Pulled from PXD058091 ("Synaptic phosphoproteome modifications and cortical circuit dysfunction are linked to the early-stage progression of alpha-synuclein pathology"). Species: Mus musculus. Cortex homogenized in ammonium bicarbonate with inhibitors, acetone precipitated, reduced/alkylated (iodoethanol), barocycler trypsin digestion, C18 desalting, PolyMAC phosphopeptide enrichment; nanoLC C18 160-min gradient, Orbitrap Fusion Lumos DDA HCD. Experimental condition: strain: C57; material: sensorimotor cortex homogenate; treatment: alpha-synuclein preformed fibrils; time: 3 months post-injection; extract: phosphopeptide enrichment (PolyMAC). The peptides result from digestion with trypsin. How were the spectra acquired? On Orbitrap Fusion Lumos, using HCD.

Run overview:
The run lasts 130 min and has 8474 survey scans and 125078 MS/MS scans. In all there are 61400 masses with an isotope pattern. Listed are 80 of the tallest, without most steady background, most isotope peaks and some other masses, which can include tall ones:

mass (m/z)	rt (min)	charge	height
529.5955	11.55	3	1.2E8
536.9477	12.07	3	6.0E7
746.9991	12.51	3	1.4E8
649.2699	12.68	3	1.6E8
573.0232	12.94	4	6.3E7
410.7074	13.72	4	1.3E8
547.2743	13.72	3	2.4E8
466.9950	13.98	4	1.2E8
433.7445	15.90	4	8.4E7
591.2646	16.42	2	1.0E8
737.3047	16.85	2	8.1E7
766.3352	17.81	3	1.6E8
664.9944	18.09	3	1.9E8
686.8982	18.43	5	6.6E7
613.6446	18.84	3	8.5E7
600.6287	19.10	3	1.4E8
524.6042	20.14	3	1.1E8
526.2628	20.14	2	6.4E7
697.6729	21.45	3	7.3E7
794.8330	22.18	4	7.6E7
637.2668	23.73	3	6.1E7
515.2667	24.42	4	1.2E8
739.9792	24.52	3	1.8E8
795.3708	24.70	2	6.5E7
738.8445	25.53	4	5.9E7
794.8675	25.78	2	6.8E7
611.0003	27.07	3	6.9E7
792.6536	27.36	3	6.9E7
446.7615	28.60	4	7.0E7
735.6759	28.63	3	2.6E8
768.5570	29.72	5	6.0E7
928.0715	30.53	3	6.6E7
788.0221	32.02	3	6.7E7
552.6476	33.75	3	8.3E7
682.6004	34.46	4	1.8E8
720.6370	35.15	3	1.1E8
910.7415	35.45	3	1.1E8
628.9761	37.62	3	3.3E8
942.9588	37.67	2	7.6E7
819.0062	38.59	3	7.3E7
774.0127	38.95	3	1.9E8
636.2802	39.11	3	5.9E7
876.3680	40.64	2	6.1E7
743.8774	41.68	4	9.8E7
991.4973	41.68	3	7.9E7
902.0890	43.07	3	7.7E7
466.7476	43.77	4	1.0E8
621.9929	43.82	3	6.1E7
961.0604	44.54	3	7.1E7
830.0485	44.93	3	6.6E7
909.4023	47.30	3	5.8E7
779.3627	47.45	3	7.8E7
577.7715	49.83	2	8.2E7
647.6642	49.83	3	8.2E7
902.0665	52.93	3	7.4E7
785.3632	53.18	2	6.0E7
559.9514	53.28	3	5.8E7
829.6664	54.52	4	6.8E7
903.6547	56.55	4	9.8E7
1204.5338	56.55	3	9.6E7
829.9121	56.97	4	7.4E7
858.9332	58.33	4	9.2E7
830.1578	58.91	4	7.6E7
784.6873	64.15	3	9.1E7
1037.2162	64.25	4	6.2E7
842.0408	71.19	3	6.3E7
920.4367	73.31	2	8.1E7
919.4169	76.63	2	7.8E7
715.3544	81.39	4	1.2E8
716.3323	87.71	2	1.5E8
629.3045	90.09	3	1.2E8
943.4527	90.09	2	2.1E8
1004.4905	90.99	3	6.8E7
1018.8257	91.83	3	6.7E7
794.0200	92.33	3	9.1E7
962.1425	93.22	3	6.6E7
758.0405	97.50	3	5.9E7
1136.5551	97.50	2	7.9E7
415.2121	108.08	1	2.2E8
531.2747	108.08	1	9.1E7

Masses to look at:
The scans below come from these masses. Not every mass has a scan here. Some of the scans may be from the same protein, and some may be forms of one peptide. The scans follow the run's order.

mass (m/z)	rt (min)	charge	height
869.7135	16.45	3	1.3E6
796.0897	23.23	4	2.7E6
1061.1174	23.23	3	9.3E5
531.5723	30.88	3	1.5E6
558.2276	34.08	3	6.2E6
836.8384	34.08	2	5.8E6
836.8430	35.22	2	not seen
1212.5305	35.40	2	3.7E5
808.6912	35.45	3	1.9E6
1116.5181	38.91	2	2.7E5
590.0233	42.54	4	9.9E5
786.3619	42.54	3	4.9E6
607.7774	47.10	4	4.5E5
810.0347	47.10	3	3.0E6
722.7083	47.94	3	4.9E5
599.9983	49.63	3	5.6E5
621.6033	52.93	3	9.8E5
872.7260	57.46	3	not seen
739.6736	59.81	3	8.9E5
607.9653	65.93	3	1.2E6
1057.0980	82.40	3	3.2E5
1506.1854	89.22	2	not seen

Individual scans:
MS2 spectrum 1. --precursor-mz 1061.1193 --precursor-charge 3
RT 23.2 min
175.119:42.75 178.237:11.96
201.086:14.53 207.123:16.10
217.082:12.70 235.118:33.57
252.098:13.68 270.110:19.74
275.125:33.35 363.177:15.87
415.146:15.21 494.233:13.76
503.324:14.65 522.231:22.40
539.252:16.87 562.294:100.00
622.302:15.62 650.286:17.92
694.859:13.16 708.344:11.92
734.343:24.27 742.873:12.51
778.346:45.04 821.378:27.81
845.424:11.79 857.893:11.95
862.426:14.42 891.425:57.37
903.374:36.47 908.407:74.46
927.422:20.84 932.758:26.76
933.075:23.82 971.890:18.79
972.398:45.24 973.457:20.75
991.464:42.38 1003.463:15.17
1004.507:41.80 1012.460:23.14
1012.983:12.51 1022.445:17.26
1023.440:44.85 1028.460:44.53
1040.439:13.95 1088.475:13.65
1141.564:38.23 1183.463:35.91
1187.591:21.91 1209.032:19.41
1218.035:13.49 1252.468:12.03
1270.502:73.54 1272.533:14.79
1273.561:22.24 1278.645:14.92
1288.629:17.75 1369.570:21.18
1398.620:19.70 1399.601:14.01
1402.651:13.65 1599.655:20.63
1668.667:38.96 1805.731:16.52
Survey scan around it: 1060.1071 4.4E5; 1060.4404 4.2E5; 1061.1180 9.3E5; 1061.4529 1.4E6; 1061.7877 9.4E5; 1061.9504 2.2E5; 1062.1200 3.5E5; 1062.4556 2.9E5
Candidates, best first: {"[Acetyl]-ASSPHQQLLHHHS[Phospho]TEVSC[Carbamidomethyl]DSSGDSNSVR": "strong, 90%", "[Acetyl]-ASSPHQQLLHHHST[Phospho]EVSC[Carbamidomethyl]DSSGDSNSVR": "very weak, 5%"}
From: Adenylate cyclase type 9 (Adcy9, P51830)
Assigned peaks for the leading candidate: 175.119 = y1, 201.086 = b2, 207.123 = int(PH-CO), 235.118 = int(PH), 270.110 = b3-H2O, 275.125 = int(HH), 363.177 = int(PHQ), 494.233 = a5, 522.231 = b5, 562.294 = y5, 650.286 = b6, 708.344 = b12++, 734.343 = y7, 742.873 = b13-H3PO4++, 778.346 = b7, 821.378 = y8, 857.893 = b15-H3PO4++, 891.425 = b8, 903.374 = y17-H3PO4++, 908.407 = y9, 971.890 = y18-H3PO4++, 1004.507 = b9, 1023.440 = y10, 1028.460 = p-H3PO4+++, 1040.439 = y19-H3PO4++, 1088.475 = b19-H3PO4++, 1141.564 = b10, 1183.463 = y11, 1252.468 = y12-H2O, 1270.502 = y12, 1278.645 = b11, 1369.570 = y13, 1398.620 = y25-H3PO4++, 1599.655 = y15, 1668.667 = y16-H3PO4, 1805.731 = y17-H3PO4

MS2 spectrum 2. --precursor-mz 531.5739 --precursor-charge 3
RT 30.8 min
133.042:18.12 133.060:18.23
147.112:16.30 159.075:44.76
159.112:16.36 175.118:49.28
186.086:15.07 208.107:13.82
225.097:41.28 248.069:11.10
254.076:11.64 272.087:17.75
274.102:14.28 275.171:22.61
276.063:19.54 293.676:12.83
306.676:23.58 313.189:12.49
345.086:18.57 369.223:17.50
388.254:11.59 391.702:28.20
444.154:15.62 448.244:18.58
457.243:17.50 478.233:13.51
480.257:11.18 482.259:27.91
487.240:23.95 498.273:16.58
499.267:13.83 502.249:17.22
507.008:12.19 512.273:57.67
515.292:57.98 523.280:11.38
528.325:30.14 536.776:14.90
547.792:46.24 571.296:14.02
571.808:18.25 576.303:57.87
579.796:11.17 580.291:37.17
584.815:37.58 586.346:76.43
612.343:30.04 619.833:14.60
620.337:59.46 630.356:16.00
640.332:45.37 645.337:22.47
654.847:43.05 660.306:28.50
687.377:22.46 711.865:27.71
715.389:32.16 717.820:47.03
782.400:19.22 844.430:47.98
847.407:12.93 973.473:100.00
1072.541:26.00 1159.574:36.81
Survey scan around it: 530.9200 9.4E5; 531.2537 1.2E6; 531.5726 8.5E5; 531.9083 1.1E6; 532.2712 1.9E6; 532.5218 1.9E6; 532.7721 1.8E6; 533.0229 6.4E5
Candidates, best first: {"SADC[Carbamidomethyl]SVEEEPWKR": "very strong, 99%"}
From: Excitatory amino acid transporter 2 (Slc1a2, P43006)
Assigned peaks: 133.042 = C(cam) immonium, 159.075 = b2, 175.118 = y1, 274.102 = b3, 293.676 = y4++, 478.233 = y7-H2O++, 487.240 = y7++, 536.776 = y8++, 580.291 = y9++, 586.346 = y4, 660.306 = y10++, 715.389 = y5, 717.820 = y11++, 844.430 = y6, 973.473 = y7, 1072.541 = y8, 1159.574 = y9

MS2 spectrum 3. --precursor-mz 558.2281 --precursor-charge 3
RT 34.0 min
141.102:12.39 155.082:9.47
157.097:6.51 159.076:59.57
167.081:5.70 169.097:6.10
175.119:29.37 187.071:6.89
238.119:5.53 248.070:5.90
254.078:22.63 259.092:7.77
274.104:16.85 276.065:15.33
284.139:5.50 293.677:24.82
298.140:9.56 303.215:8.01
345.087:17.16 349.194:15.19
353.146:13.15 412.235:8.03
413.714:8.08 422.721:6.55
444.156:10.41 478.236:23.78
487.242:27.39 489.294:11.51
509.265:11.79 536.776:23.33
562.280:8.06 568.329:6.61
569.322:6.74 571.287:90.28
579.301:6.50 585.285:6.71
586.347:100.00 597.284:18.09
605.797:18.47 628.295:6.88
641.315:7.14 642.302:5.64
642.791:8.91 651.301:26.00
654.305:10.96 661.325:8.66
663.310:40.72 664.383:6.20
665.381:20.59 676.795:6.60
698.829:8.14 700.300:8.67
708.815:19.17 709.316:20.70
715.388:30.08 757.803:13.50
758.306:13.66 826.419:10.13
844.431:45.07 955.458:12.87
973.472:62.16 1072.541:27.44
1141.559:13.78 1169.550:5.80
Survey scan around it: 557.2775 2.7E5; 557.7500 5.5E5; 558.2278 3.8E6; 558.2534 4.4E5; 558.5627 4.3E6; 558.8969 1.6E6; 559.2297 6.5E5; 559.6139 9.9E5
Relative to scan 2, this peptide measures about 79.96 Da heavier. Shared peaks include that scan's y4, y4++, y5, y6, y7, y7++, y8 and y8++. Shifted by that mass, divided by the ion's charge: that scan's y11++ to 757.803.
Candidates, best first: {"SADC[Carbamidomethyl]S[Phospho]VEEEPWKR": "very strong, 99%"}
From: Excitatory amino acid transporter 2 (Slc1a2, P43006)
Assigned peaks: 159.076 = b2, 175.119 = y1, 187.071 = int(AD), 248.070 = int(DC[Carbamidomethyl]-CO), 259.092 = int(EE), 274.104 = b3, 276.065 = int(DC[Carbamidomethyl]), 284.139 = int(PW), 293.677 = y4++, 303.215 = y2, 349.194 = y5-H2O++, 412.235 = int(PWK), 413.714 = y6-H2O++, 422.721 = y6++, 478.236 = y7-H2O++, 487.242 = y7++, 489.294 = y3, 536.776 = y8++, 569.322 = y4-NH3, 571.287 = y9-H3PO4++, 586.347 = y4, 651.301 = y10-H3PO4++, 708.815 = y11-H3PO4++, 709.316 = y11-H3PO4++ isotope, 715.388 = y5, 757.803 = y11++, 758.306 = y11++ isotope, 826.419 = y6-H2O, 844.431 = y6, 955.458 = y7-H2O, 973.472 = y7, 1072.541 = y8, 1141.559 = y9-H3PO4

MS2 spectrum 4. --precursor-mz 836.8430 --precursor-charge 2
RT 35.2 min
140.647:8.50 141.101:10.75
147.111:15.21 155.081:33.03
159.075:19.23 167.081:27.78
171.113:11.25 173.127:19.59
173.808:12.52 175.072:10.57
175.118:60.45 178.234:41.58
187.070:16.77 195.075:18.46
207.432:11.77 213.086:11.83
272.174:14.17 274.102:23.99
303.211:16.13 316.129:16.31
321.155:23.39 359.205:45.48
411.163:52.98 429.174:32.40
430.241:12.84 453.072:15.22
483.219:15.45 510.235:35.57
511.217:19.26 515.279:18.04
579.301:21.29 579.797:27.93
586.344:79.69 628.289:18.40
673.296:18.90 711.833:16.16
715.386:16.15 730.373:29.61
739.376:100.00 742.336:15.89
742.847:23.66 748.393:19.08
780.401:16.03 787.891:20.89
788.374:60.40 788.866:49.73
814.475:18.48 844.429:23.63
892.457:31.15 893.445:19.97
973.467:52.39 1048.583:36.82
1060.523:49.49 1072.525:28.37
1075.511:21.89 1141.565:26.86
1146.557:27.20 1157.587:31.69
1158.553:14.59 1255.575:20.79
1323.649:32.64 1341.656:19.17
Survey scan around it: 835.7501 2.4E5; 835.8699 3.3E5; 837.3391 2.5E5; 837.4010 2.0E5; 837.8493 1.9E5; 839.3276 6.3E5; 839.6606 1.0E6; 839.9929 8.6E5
The same neutral mass as scan 3, at another charge. The peaks in common include that scan's b3, y1, y2, y4, y5, y6, y7 and y8.
Candidates, best first: {"SADC[Carbamidomethyl]S[Phospho]VEEEPWKR": "strong, 90%"}
From: Excitatory amino acid transporter 2 (Slc1a2, P43006)
Assigned peaks: 159.075 = b2, 175.118 = y1, 274.102 = b3, 303.211 = y2, 586.344 = y4, 715.386 = y5, 844.429 = y6, 973.467 = y7, 1072.525 = y8, 1141.565 = y9-H3PO4

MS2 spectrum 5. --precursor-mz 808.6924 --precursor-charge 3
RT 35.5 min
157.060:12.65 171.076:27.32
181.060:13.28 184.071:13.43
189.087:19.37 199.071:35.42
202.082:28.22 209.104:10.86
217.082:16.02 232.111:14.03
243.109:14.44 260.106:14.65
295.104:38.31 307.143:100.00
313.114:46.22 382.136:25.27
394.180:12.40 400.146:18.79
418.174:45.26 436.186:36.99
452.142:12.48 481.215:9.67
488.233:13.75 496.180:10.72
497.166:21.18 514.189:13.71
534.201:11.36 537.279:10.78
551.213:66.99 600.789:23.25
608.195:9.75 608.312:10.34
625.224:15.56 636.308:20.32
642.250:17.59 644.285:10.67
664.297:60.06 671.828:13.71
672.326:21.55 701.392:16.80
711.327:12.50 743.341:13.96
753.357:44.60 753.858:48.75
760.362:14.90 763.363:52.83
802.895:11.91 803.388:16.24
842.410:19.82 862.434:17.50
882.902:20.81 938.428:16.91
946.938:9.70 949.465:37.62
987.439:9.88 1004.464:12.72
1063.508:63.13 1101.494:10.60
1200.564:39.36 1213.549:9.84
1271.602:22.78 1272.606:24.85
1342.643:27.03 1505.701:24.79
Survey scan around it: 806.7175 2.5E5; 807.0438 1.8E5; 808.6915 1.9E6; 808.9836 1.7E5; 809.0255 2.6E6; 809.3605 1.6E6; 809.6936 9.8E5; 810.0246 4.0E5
Candidates, best first: {"ESNSNQC[Carbamidomethyl]VYAAHNSVVIDEC[Carbamidomethyl]K": "very strong, 99%"}
From: Excitatory amino acid transporter 2 (Slc1a2, P43006)
Assigned peaks: 184.071 = int(SN-H2O), 189.087 = a2, 199.071 = b2-H2O, 202.082 = int(SN), 209.104 = int(AH), 217.082 = b2, 232.111 = int(C[Carbamidomethyl]V-CO), 243.109 = int(NQ), 260.106 = int(C[Carbamidomethyl]V), 307.143 = y2, 313.114 = b3-H2O, 400.146 = b4-H2O, 418.174 = y3-H2O, 436.186 = y3, 514.189 = b5-H2O, 551.213 = y4, 600.789 = y10++, 636.308 = y11++, 642.250 = b6-H2O, 664.297 = y5, 671.828 = y12++, 672.326 = y12++ isotope, 753.357 = y13++, 753.858 = y13++ isotope, 763.363 = y6, 802.895 = y14++, 862.434 = y7, 882.902 = y15++, 938.428 = y16-NH3++, 946.938 = y16++, 949.465 = y8, 1063.508 = y9, 1200.564 = y10, 1271.602 = y11, 1272.606 = y11 isotope, 1342.643 = y12, 1505.701 = y13

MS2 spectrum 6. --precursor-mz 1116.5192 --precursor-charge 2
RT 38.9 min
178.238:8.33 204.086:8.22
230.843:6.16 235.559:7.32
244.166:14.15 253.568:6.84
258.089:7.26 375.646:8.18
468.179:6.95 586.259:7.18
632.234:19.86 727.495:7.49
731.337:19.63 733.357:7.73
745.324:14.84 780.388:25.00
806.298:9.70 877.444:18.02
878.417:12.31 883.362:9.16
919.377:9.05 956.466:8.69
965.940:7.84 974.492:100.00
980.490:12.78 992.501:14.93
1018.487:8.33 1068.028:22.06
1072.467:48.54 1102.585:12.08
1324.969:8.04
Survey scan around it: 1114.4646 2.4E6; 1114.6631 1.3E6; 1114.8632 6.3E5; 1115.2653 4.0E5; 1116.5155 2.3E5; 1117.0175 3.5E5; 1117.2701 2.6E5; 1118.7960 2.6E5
Candidates, best first: {"SSPC[Carbamidomethyl]STGEILKPPPPSEGS[Phospho]PK": "moderate, 80%", "SSPC[Carbamidomethyl]STGEILKPPPPS[Phospho]EGSPK": "very weak, 10%"}
From: Calmodulin-regulated spectrin-associated protein 3 (Camsap3, Q80VC9)
Assigned peaks for the leading candidate: 244.166 = y2, 258.089 = int(PC[Carbamidomethyl]), 468.179 = y4, 632.234 = int(PC[Carbamidomethyl]STGE), 780.388 = y8-H3PO4, 806.298 = b8, 877.444 = y9-H3PO4, 919.377 = b9, 974.492 = y10-H3PO4, 980.490 = y19-H3PO4++, 1072.467 = y10, 1102.585 = y11-H3PO4

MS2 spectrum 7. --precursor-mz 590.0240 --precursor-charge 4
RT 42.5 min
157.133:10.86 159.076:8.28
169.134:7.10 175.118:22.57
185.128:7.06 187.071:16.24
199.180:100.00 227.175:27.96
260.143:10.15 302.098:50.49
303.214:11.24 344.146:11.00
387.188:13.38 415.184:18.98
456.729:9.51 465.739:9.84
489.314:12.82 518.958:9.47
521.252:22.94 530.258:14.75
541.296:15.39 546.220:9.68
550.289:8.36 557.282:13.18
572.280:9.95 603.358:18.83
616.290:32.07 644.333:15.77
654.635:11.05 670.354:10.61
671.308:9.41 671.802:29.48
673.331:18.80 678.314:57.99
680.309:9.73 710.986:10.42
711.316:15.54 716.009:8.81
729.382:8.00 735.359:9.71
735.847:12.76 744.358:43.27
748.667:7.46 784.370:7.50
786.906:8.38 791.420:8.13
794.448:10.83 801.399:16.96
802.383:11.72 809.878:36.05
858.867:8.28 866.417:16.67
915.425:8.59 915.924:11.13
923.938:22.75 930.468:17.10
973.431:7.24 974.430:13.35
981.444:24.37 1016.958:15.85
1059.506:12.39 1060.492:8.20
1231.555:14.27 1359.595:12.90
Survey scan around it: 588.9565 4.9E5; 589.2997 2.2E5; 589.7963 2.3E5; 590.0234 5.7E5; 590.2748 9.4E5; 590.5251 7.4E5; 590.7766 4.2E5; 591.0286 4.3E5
Candidates, best first: {"IIADDLMKQGDEES[Phospho]ENSVKR": "very strong, 99%"}
From: Adenylate cyclase type 9 (Adcy9, P51830)
Assigned peaks: 157.133 = int(IA-CO), 159.076 = int(AD-CO), 175.118 = y1, 185.128 = int(IA), 187.071 = int(AD), 199.180 = a2, 227.175 = b2, 260.143 = int(MK), 302.098 = int(ADD), 303.214 = y2, 344.146 = int(DDL), 415.184 = int(IADD), 465.739 = y8-H3PO4++, 489.314 = y4, 530.258 = y9-H3PO4++, 603.358 = y5, 680.309 = y12-H3PO4++, 744.358 = y13-H3PO4++, 748.667 = y19+++, 809.878 = y14-H3PO4++, 858.867 = y14++, 866.417 = y15-H3PO4++, 923.938 = y16-H3PO4++, 930.468 = y8-H3PO4, 981.444 = y17-H3PO4++, 1016.958 = y18-H3PO4++, 1059.506 = y9-H3PO4, 1231.555 = y11-H3PO4

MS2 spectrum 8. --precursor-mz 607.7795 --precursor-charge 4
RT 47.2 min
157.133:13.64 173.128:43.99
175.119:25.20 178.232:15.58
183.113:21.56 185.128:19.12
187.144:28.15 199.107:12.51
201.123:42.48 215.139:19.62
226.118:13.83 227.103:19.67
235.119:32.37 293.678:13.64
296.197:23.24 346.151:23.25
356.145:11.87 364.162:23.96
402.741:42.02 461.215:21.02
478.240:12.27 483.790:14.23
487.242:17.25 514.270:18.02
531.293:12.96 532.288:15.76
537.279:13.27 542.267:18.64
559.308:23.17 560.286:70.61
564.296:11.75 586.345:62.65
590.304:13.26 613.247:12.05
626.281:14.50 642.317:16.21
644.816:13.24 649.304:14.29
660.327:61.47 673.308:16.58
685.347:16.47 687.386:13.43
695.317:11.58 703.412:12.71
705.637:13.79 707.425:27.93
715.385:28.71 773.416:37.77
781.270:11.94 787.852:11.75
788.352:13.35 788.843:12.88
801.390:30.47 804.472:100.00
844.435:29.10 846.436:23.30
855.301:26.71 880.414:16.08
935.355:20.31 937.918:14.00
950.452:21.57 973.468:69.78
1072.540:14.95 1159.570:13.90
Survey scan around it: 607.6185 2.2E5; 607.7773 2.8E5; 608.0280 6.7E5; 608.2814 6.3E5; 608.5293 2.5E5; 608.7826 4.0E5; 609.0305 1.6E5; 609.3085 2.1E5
Compared with scan 4, this peptide measures about 755.42 Da heavier. Shared peaks include scan 4's y1, y4, y5, y6, y7 and y8.
Candidates, best first: {"VTLAAN[Deamidated]GKS[Phospho]ADC[Carbamidomethyl]SVEEEPWKR": "strong, 85%", "VTLAANGKS[Phospho]ADC[Carbamidomethyl]SVEEEPWKR with an M+1 precursor": "very weak, 5%"}
From: Excitatory amino acid transporter 2 (Slc1a2, P43006)
Assigned peaks for the leading candidate: 173.128 = a2, 175.119 = y1, 183.113 = b2-H2O, 201.123 = b2, 293.678 = y4++, 296.197 = b3-H2O, 356.145 = int(EEP), 478.240 = y7-H2O++, 487.242 = y7++, 586.345 = y4, 705.637 = y18+++, 715.385 = y5, 787.852 = y13-H3PO4++, 788.352 = y13-H3PO4++ isotope, 844.435 = y6, 880.414 = y15-H3PO4++, 937.918 = y16-H3PO4++, 973.468 = y7, 1072.540 = y8, 1159.570 = y9

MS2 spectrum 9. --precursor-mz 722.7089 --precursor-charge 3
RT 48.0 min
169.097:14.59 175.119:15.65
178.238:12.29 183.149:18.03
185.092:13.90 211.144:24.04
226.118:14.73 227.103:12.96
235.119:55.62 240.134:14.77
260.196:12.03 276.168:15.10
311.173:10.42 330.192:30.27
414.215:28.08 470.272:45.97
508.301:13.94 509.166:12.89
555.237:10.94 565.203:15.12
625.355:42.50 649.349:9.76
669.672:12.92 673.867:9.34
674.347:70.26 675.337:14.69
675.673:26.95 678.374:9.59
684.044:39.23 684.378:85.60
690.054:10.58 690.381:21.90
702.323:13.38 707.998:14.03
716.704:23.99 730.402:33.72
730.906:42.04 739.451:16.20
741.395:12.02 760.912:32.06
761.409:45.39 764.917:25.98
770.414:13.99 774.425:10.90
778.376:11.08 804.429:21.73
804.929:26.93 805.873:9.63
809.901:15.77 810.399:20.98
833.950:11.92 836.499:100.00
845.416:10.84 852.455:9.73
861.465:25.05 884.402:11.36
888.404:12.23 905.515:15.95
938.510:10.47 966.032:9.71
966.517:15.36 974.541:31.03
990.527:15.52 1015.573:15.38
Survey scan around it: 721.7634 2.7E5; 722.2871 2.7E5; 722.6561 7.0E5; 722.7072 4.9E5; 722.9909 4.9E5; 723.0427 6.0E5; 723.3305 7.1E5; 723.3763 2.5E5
Candidates, best first: {"HPLLSPGGPQS[Phospho]PLRGSTGSLK": "strong, 90%"}
From: Calmodulin-regulated spectrin-associated protein 3 (Camsap3, Q80VC9)
Assigned peaks: 235.119 = b2, 260.196 = y2, 330.192 = b3-H2O, 508.301 = y10++, 649.349 = y7, 684.378 = b7-H2O, 690.054 = p-H3PO4+++, 716.704 = p-H2O+++, 741.395 = b8-H2O, 760.912 = y16-H3PO4++, 761.409 = y16-H3PO4++ isotope, 804.429 = y17-H3PO4++, 804.929 = y17-H3PO4++ isotope, 809.901 = y16++, 810.399 = y16++ isotope, 861.465 = b18-H3PO4++, 966.032 = y20-H3PO4++

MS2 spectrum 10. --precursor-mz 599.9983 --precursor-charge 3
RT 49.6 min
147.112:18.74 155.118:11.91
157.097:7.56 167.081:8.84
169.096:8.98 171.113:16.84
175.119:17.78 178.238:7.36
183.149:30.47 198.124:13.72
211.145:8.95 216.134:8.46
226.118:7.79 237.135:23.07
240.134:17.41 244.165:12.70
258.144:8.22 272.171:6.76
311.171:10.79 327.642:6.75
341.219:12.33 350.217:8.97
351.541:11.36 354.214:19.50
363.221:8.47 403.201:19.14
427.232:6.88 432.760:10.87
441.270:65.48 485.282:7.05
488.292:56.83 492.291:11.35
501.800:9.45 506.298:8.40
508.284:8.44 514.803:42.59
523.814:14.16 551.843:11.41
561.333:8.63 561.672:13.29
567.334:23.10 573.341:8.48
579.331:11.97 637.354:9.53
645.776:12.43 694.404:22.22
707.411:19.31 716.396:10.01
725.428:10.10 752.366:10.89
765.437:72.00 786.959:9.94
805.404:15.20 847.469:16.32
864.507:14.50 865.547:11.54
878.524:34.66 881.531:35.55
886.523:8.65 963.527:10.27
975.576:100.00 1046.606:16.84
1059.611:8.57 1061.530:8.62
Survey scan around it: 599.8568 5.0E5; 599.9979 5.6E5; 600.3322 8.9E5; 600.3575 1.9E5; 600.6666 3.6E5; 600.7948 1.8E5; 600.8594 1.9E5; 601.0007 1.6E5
Candidates, best first: {"KSS[Phospho]IQKAPIAFRPFK": "moderate, 75%", "KS[Phospho]SIQKAPIAFRPFK": "very weak, 25%"}
From: Adenylate cyclase type 9 (Adcy9, P51830)
Assigned peaks for the leading candidate: 147.112 = y1, 169.096 = int(AP), 183.149 = int(PI-CO), 198.124 = b2-H2O, 211.145 = int(PI), 216.134 = b2, 363.221 = b7-H3PO4++, 403.201 = b7-H2O++, 488.292 = y8++, 523.814 = y9++, 567.334 = p-H3PO4+++, 694.404 = y5, 725.428 = b7-H3PO4, 752.366 = b6, 765.437 = y6, 805.404 = b7-H2O, 878.524 = y7, 975.576 = y8, 1046.606 = y9

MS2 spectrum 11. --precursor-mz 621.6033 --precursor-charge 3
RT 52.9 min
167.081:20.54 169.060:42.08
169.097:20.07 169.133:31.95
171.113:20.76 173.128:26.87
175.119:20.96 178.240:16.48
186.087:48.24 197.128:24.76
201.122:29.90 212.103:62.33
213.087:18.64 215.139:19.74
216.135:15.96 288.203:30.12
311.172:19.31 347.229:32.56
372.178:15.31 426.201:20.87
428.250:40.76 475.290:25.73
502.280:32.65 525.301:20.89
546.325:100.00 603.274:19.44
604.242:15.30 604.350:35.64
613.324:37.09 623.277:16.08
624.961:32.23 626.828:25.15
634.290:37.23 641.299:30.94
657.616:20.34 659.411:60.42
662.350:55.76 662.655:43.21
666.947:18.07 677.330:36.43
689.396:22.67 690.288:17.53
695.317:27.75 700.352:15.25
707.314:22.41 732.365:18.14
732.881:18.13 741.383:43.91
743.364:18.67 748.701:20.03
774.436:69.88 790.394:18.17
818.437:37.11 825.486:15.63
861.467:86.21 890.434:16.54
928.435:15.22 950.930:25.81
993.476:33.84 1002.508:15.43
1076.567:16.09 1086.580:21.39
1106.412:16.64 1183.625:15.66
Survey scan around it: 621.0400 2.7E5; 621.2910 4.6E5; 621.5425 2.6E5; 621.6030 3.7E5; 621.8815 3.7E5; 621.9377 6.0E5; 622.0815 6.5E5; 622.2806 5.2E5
Candidates, best first: {"GQGTAS[Phospho]PGS[Phospho]VSDLAQTVK": "moderate, 70%", "GQGT[Phospho]AS[Phospho]PGSVSDLAQTVK": "very weak, 20%", "GQGT[Phospho]ASPGS[Phospho]VSDLAQTVK": "very weak, 10%"}
From: Adenylate cyclase type 9 (Adcy9, P51830)
Assigned peaks for the leading candidate: 169.060 = b2-NH3, 186.087 = b2, 347.229 = y3, 475.290 = y4, 546.325 = y5, 659.411 = y6, 774.436 = y7, 861.467 = y8, 1086.580 = y11-H3PO4, 1106.412 = b12-H3PO4, 1183.625 = y12-H3PO4

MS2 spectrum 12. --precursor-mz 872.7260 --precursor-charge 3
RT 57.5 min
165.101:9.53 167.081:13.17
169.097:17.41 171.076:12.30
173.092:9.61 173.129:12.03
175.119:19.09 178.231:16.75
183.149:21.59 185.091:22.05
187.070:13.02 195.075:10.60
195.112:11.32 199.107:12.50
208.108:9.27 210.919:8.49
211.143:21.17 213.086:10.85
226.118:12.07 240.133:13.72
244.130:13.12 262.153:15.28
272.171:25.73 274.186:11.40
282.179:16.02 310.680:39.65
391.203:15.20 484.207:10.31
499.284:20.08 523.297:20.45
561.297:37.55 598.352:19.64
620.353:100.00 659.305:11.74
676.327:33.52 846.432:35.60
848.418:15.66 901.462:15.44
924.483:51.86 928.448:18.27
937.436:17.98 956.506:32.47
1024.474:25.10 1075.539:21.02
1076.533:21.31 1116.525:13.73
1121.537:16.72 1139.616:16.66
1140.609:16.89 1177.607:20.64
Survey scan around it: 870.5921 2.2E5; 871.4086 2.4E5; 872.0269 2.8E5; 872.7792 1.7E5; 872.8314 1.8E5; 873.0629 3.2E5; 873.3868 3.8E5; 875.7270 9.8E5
Candidates, best first: {"LAAS[Phospho]YSSDSENQGSYSGVIPPPPGR": "very weak, 15%", "LAASY[Phospho]SSDSENQGSYSGVIPPPPGR": "very weak, 10%", "LAASYSSDSENQGS[Phospho]YSGVIPPPPGR": "very weak, 10%", "LAASYS[Phospho]SDSENQGSYSGVIPPPPGR": "very weak, 10%", "other": "weak, 55%"}
From: RalBP1-associated Eps domain-containing protein 1 (Reps1, O54916), if the peptide is right
Assigned peaks for the leading candidate: 165.101 = y3++, 175.119 = y1, 226.118 = int(SGV-H2O), 244.130 = int(SGV), 262.153 = y5++, 310.680 = y6++, 523.297 = y5, 620.353 = y6, 1139.616 = y11

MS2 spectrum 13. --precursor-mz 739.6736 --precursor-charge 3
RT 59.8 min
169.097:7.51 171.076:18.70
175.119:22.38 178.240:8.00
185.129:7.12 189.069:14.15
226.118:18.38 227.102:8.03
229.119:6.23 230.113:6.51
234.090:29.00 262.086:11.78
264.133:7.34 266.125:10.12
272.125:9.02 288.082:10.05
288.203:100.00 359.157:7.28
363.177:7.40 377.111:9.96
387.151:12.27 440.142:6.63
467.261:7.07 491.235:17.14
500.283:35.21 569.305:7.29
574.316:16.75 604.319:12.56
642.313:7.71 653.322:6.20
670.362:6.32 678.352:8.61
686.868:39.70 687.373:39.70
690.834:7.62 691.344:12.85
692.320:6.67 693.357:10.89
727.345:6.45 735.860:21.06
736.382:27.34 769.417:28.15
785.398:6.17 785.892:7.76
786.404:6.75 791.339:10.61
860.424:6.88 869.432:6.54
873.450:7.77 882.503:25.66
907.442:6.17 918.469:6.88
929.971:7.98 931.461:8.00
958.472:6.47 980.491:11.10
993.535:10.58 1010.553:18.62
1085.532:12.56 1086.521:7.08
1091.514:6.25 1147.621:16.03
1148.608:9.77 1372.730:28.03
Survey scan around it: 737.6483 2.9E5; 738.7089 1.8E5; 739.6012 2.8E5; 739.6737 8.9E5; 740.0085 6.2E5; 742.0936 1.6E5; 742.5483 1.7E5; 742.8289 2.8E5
Candidates, best first: {"C[Carbamidomethyl]TDNGVVPQHQLSIS[Phospho]PDIR with an M+1 precursor": "weak, 60%", "C[Carbamidomethyl]TDN[Deamidated]GVVPQHQLS[Phospho]ISPDIR": "very weak, 35%"}
From: Adenylate cyclase type 9 (Adcy9, P51830)
Assigned peaks for the leading candidate: 175.119 = y1, 226.118 = int(PQ), 229.119 = int(DI), 234.090 = a2, 262.086 = b2, 266.125 = int(QH), 288.203 = y2, 363.177 = int(PQH), 377.111 = b3, 491.235 = int(PQHQ), 500.283 = y4, 569.305 = y5-H3PO4, 574.316 = y10-H3PO4++, 604.319 = int(PQHQL), 686.868 = y12-H3PO4++, 687.373 = y12-H3PO4++ isotope, 727.345 = y12-NH3++, 735.860 = y12++, 769.417 = y7-H3PO4, 785.398 = y13++, 882.503 = y8-H3PO4, 980.491 = y8, 1010.553 = y9-H3PO4, 1091.514 = y9-NH3, 1147.621 = y10-H3PO4, 1372.730 = y12-H3PO4

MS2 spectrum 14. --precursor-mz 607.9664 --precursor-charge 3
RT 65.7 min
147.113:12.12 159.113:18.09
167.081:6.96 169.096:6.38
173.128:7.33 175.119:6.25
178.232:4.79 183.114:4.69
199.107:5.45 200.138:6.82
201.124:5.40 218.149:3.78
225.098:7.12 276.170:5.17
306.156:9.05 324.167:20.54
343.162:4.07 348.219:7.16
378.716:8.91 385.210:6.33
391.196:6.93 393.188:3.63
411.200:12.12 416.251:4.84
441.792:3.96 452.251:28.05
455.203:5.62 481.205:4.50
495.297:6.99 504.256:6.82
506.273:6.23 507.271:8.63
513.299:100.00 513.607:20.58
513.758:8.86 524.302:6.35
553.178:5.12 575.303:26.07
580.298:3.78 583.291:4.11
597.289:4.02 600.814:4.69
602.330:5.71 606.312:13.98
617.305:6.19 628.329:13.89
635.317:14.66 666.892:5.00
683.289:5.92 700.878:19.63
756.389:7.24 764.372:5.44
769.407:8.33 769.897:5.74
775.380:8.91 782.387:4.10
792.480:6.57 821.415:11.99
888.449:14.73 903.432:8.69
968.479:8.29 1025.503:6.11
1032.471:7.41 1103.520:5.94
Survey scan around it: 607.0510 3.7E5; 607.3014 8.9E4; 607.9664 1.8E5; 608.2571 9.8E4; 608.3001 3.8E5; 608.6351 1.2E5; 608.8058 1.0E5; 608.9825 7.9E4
Candidates, best first: {"SVHSLIS[Phospho]DFKDPPTAK": "very strong, 98%"}
From: Syntaxin-binding protein 1 (Stxbp1, O08599)
Assigned peaks: 147.113 = y1, 159.113 = a2, 169.096 = b2-H2O, 199.107 = int(PT), 200.138 = y2-H2O, 201.124 = y2-NH3, 218.149 = y2, 225.098 = int(HS), 276.170 = int(FK), 306.156 = b3-H2O, 324.167 = b3, 378.716 = y7++, 391.196 = int(DFK), 393.188 = b4-H2O, 411.200 = b4, 416.251 = y4, 452.251 = y8++, 481.205 = int(SLIS[Phospho]), 495.297 = y5-H2O, 506.273 = b5-H2O, 513.299 = y5, 575.303 = p-H3PO4+++, 600.814 = y11-H3PO4++, 606.312 = b11-H3PO4++, 628.329 = y6, 700.878 = y13-H3PO4++, 769.407 = y14-H3PO4++, 821.415 = b8-H3PO4, 968.479 = b9-H3PO4

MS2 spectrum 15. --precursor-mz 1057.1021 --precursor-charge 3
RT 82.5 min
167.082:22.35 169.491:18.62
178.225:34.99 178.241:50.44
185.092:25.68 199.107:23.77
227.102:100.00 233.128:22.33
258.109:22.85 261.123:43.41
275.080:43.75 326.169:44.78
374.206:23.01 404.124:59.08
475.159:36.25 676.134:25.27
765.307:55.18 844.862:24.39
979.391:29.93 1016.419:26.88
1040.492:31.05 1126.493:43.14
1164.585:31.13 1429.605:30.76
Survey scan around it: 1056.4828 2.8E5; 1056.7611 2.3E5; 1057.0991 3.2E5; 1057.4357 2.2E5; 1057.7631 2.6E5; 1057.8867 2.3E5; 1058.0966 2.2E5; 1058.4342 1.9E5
Candidates, best first: {"NC[Carbamidomethyl]EAPYIPEVSS[Phospho]PTDTSNFDVDDDC[Carbamidomethyl]LK with an M+1 precursor": "very weak, 25%", "NC[Carbamidomethyl]EAPYIPEVSSPTDTS[Phospho]NFDVDDDC[Carbamidomethyl]LK with an M+1 precursor": "very weak, 10%", "NC[Carbamidomethyl]EAPYIPEVS[Phospho]SPTDTSNFDVDDDC[Carbamidomethyl]LK with an M+1 precursor": "very weak, 5%", "NC[Carbamidomethyl]EAPYIPEVSSPTDT[Phospho]SNFDVDDDC[Carbamidomethyl]LK with an M+1 precursor": "very weak, 5%", "other": "weak, 55%"}
From: Serine/threonine-protein kinase MRCK alpha (Cdc42bpa, Q3UU96), if the peptide is right
Assigned peaks for the leading candidate: 275.080 = b2, 326.169 = int(PEV), 374.206 = int(PYI), 404.124 = b3, 475.159 = b4, 765.307 = y6, 979.391 = y8

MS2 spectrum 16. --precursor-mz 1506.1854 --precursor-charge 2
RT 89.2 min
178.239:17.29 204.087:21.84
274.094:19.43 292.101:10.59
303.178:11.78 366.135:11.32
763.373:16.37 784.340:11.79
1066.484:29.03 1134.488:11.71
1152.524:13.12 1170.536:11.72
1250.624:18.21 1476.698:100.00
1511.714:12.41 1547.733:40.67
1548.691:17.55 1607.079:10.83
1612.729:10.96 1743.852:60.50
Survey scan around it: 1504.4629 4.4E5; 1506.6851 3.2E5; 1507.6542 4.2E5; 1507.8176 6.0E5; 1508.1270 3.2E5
Candidates, best first: {"AEAESGLGS[Phospho]PTSTPVAPEALSSEMSELGAR": "weak, 55%", "AEAESGLGSPTST[Phospho]PVAPEALSSEMSELGAR": "very weak, 15%", "AEAES[Phospho]GLGSPTSTPVAPEALSSEMSELGAR": "very weak, 5%", "AEAESGLGSPTS[Phospho]TPVAPEALSSEMSELGAR": "very weak, 5%", "other": "very weak, 20%"}
From: Calmodulin-regulated spectrin-associated protein 3 (Camsap3, Q80VC9)
Assigned peaks for the leading candidate: 303.178 = y3, 763.373 = y7, 784.340 = b9-H3PO4, 1066.484 = y10, 1170.536 = b13-H3PO4, 1476.698 = y14, 1547.733 = y15, 1743.852 = y17

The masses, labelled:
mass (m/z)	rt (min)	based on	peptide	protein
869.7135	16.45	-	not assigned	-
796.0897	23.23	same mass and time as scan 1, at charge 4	[Acetyl]-ASSPHQQLLHHHS[Phospho]TEVSC[Carbamidomethyl]DSSGDSNSVR (site uncertain)	Adcy9
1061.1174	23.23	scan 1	[Acetyl]-ASSPHQQLLHHHS[Phospho]TEVSC[Carbamidomethyl]DSSGDSNSVR (site uncertain)	Adcy9
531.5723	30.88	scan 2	SADC[Carbamidomethyl]SVEEEPWKR	Slc1a2
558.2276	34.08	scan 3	SADC[Carbamidomethyl]S[Phospho]VEEEPWKR	Slc1a2
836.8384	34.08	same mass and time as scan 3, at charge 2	SADC[Carbamidomethyl]S[Phospho]VEEEPWKR	Slc1a2
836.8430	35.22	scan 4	SADC[Carbamidomethyl]S[Phospho]VEEEPWKR	Slc1a2
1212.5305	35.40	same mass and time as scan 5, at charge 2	ESNSNQC[Carbamidomethyl]VYAAHNSVVIDEC[Carbamidomethyl]K	Slc1a2
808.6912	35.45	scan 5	ESNSNQC[Carbamidomethyl]VYAAHNSVVIDEC[Carbamidomethyl]K	Slc1a2
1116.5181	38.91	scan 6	SSPC[Carbamidomethyl]STGEILKPPPPSEGS[Phospho]PK (site uncertain)	Camsap3
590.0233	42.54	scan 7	IIADDLMKQGDEES[Phospho]ENSVKR	Adcy9
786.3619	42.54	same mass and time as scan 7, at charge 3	IIADDLMKQGDEES[Phospho]ENSVKR	Adcy9
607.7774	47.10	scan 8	VTLAAN[Deamidated]GKS[Phospho]ADC[Carbamidomethyl]SVEEEPWKR	Slc1a2
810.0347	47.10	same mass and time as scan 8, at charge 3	VTLAAN[Deamidated]GKS[Phospho]ADC[Carbamidomethyl]SVEEEPWKR	Slc1a2
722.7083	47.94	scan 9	HPLLSPGGPQS[Phospho]PLRGSTGSLK	Camsap3
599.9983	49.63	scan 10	KSS[Phospho]IQKAPIAFRPFK (site uncertain)	Adcy9
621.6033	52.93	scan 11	GQGTAS[Phospho]PGS[Phospho]VSDLAQTVK (site uncertain)	Adcy9
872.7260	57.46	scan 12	LAAS[Phospho]YSSDSENQGSYSGVIPPPPGR (only a guess)	Reps1, if the peptide is right
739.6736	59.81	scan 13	C[Carbamidomethyl]TDNGVVPQHQLSIS[Phospho]PDIR with an M+1 precursor (modification uncertain)	Adcy9
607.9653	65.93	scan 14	SVHSLIS[Phospho]DFKDPPTAK	Stxbp1
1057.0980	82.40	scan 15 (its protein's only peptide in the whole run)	NC[Carbamidomethyl]EAPYIPEVSS[Phospho]PTDTSNFDVDDDC[Carbamidomethyl]LK with an M+1 precursor (only a guess)	Cdc42bpa, if the peptide is right (rests on one peptide)
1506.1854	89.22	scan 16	AEAESGLGS[Phospho]PTSTPVAPEALSSEMSELGAR (site uncertain)	Camsap3

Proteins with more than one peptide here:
- Scans 1, 7, 10, 11 and 13: 5 peptides of Adenylate cyclase type 9 (Adcy9, P51830). These scans cover residues 2-29, 341-360, 372-386, 605-622 and 1245-1263 of its 1353 residues.
- Scans 2, 3, 4, 5 and 8: 3 peptides of Excitatory amino acid transporter 2 (Slc1a2, P43006). These scans cover residues 529-570 of its 572 residues.
- Scans 6, 9 and 16: 3 peptides of Calmodulin-regulated spectrin-associated protein 3 (Camsap3, Q80VC9). These scans cover residues 358-378, 530-550 and 578-607 of its 1252 residues.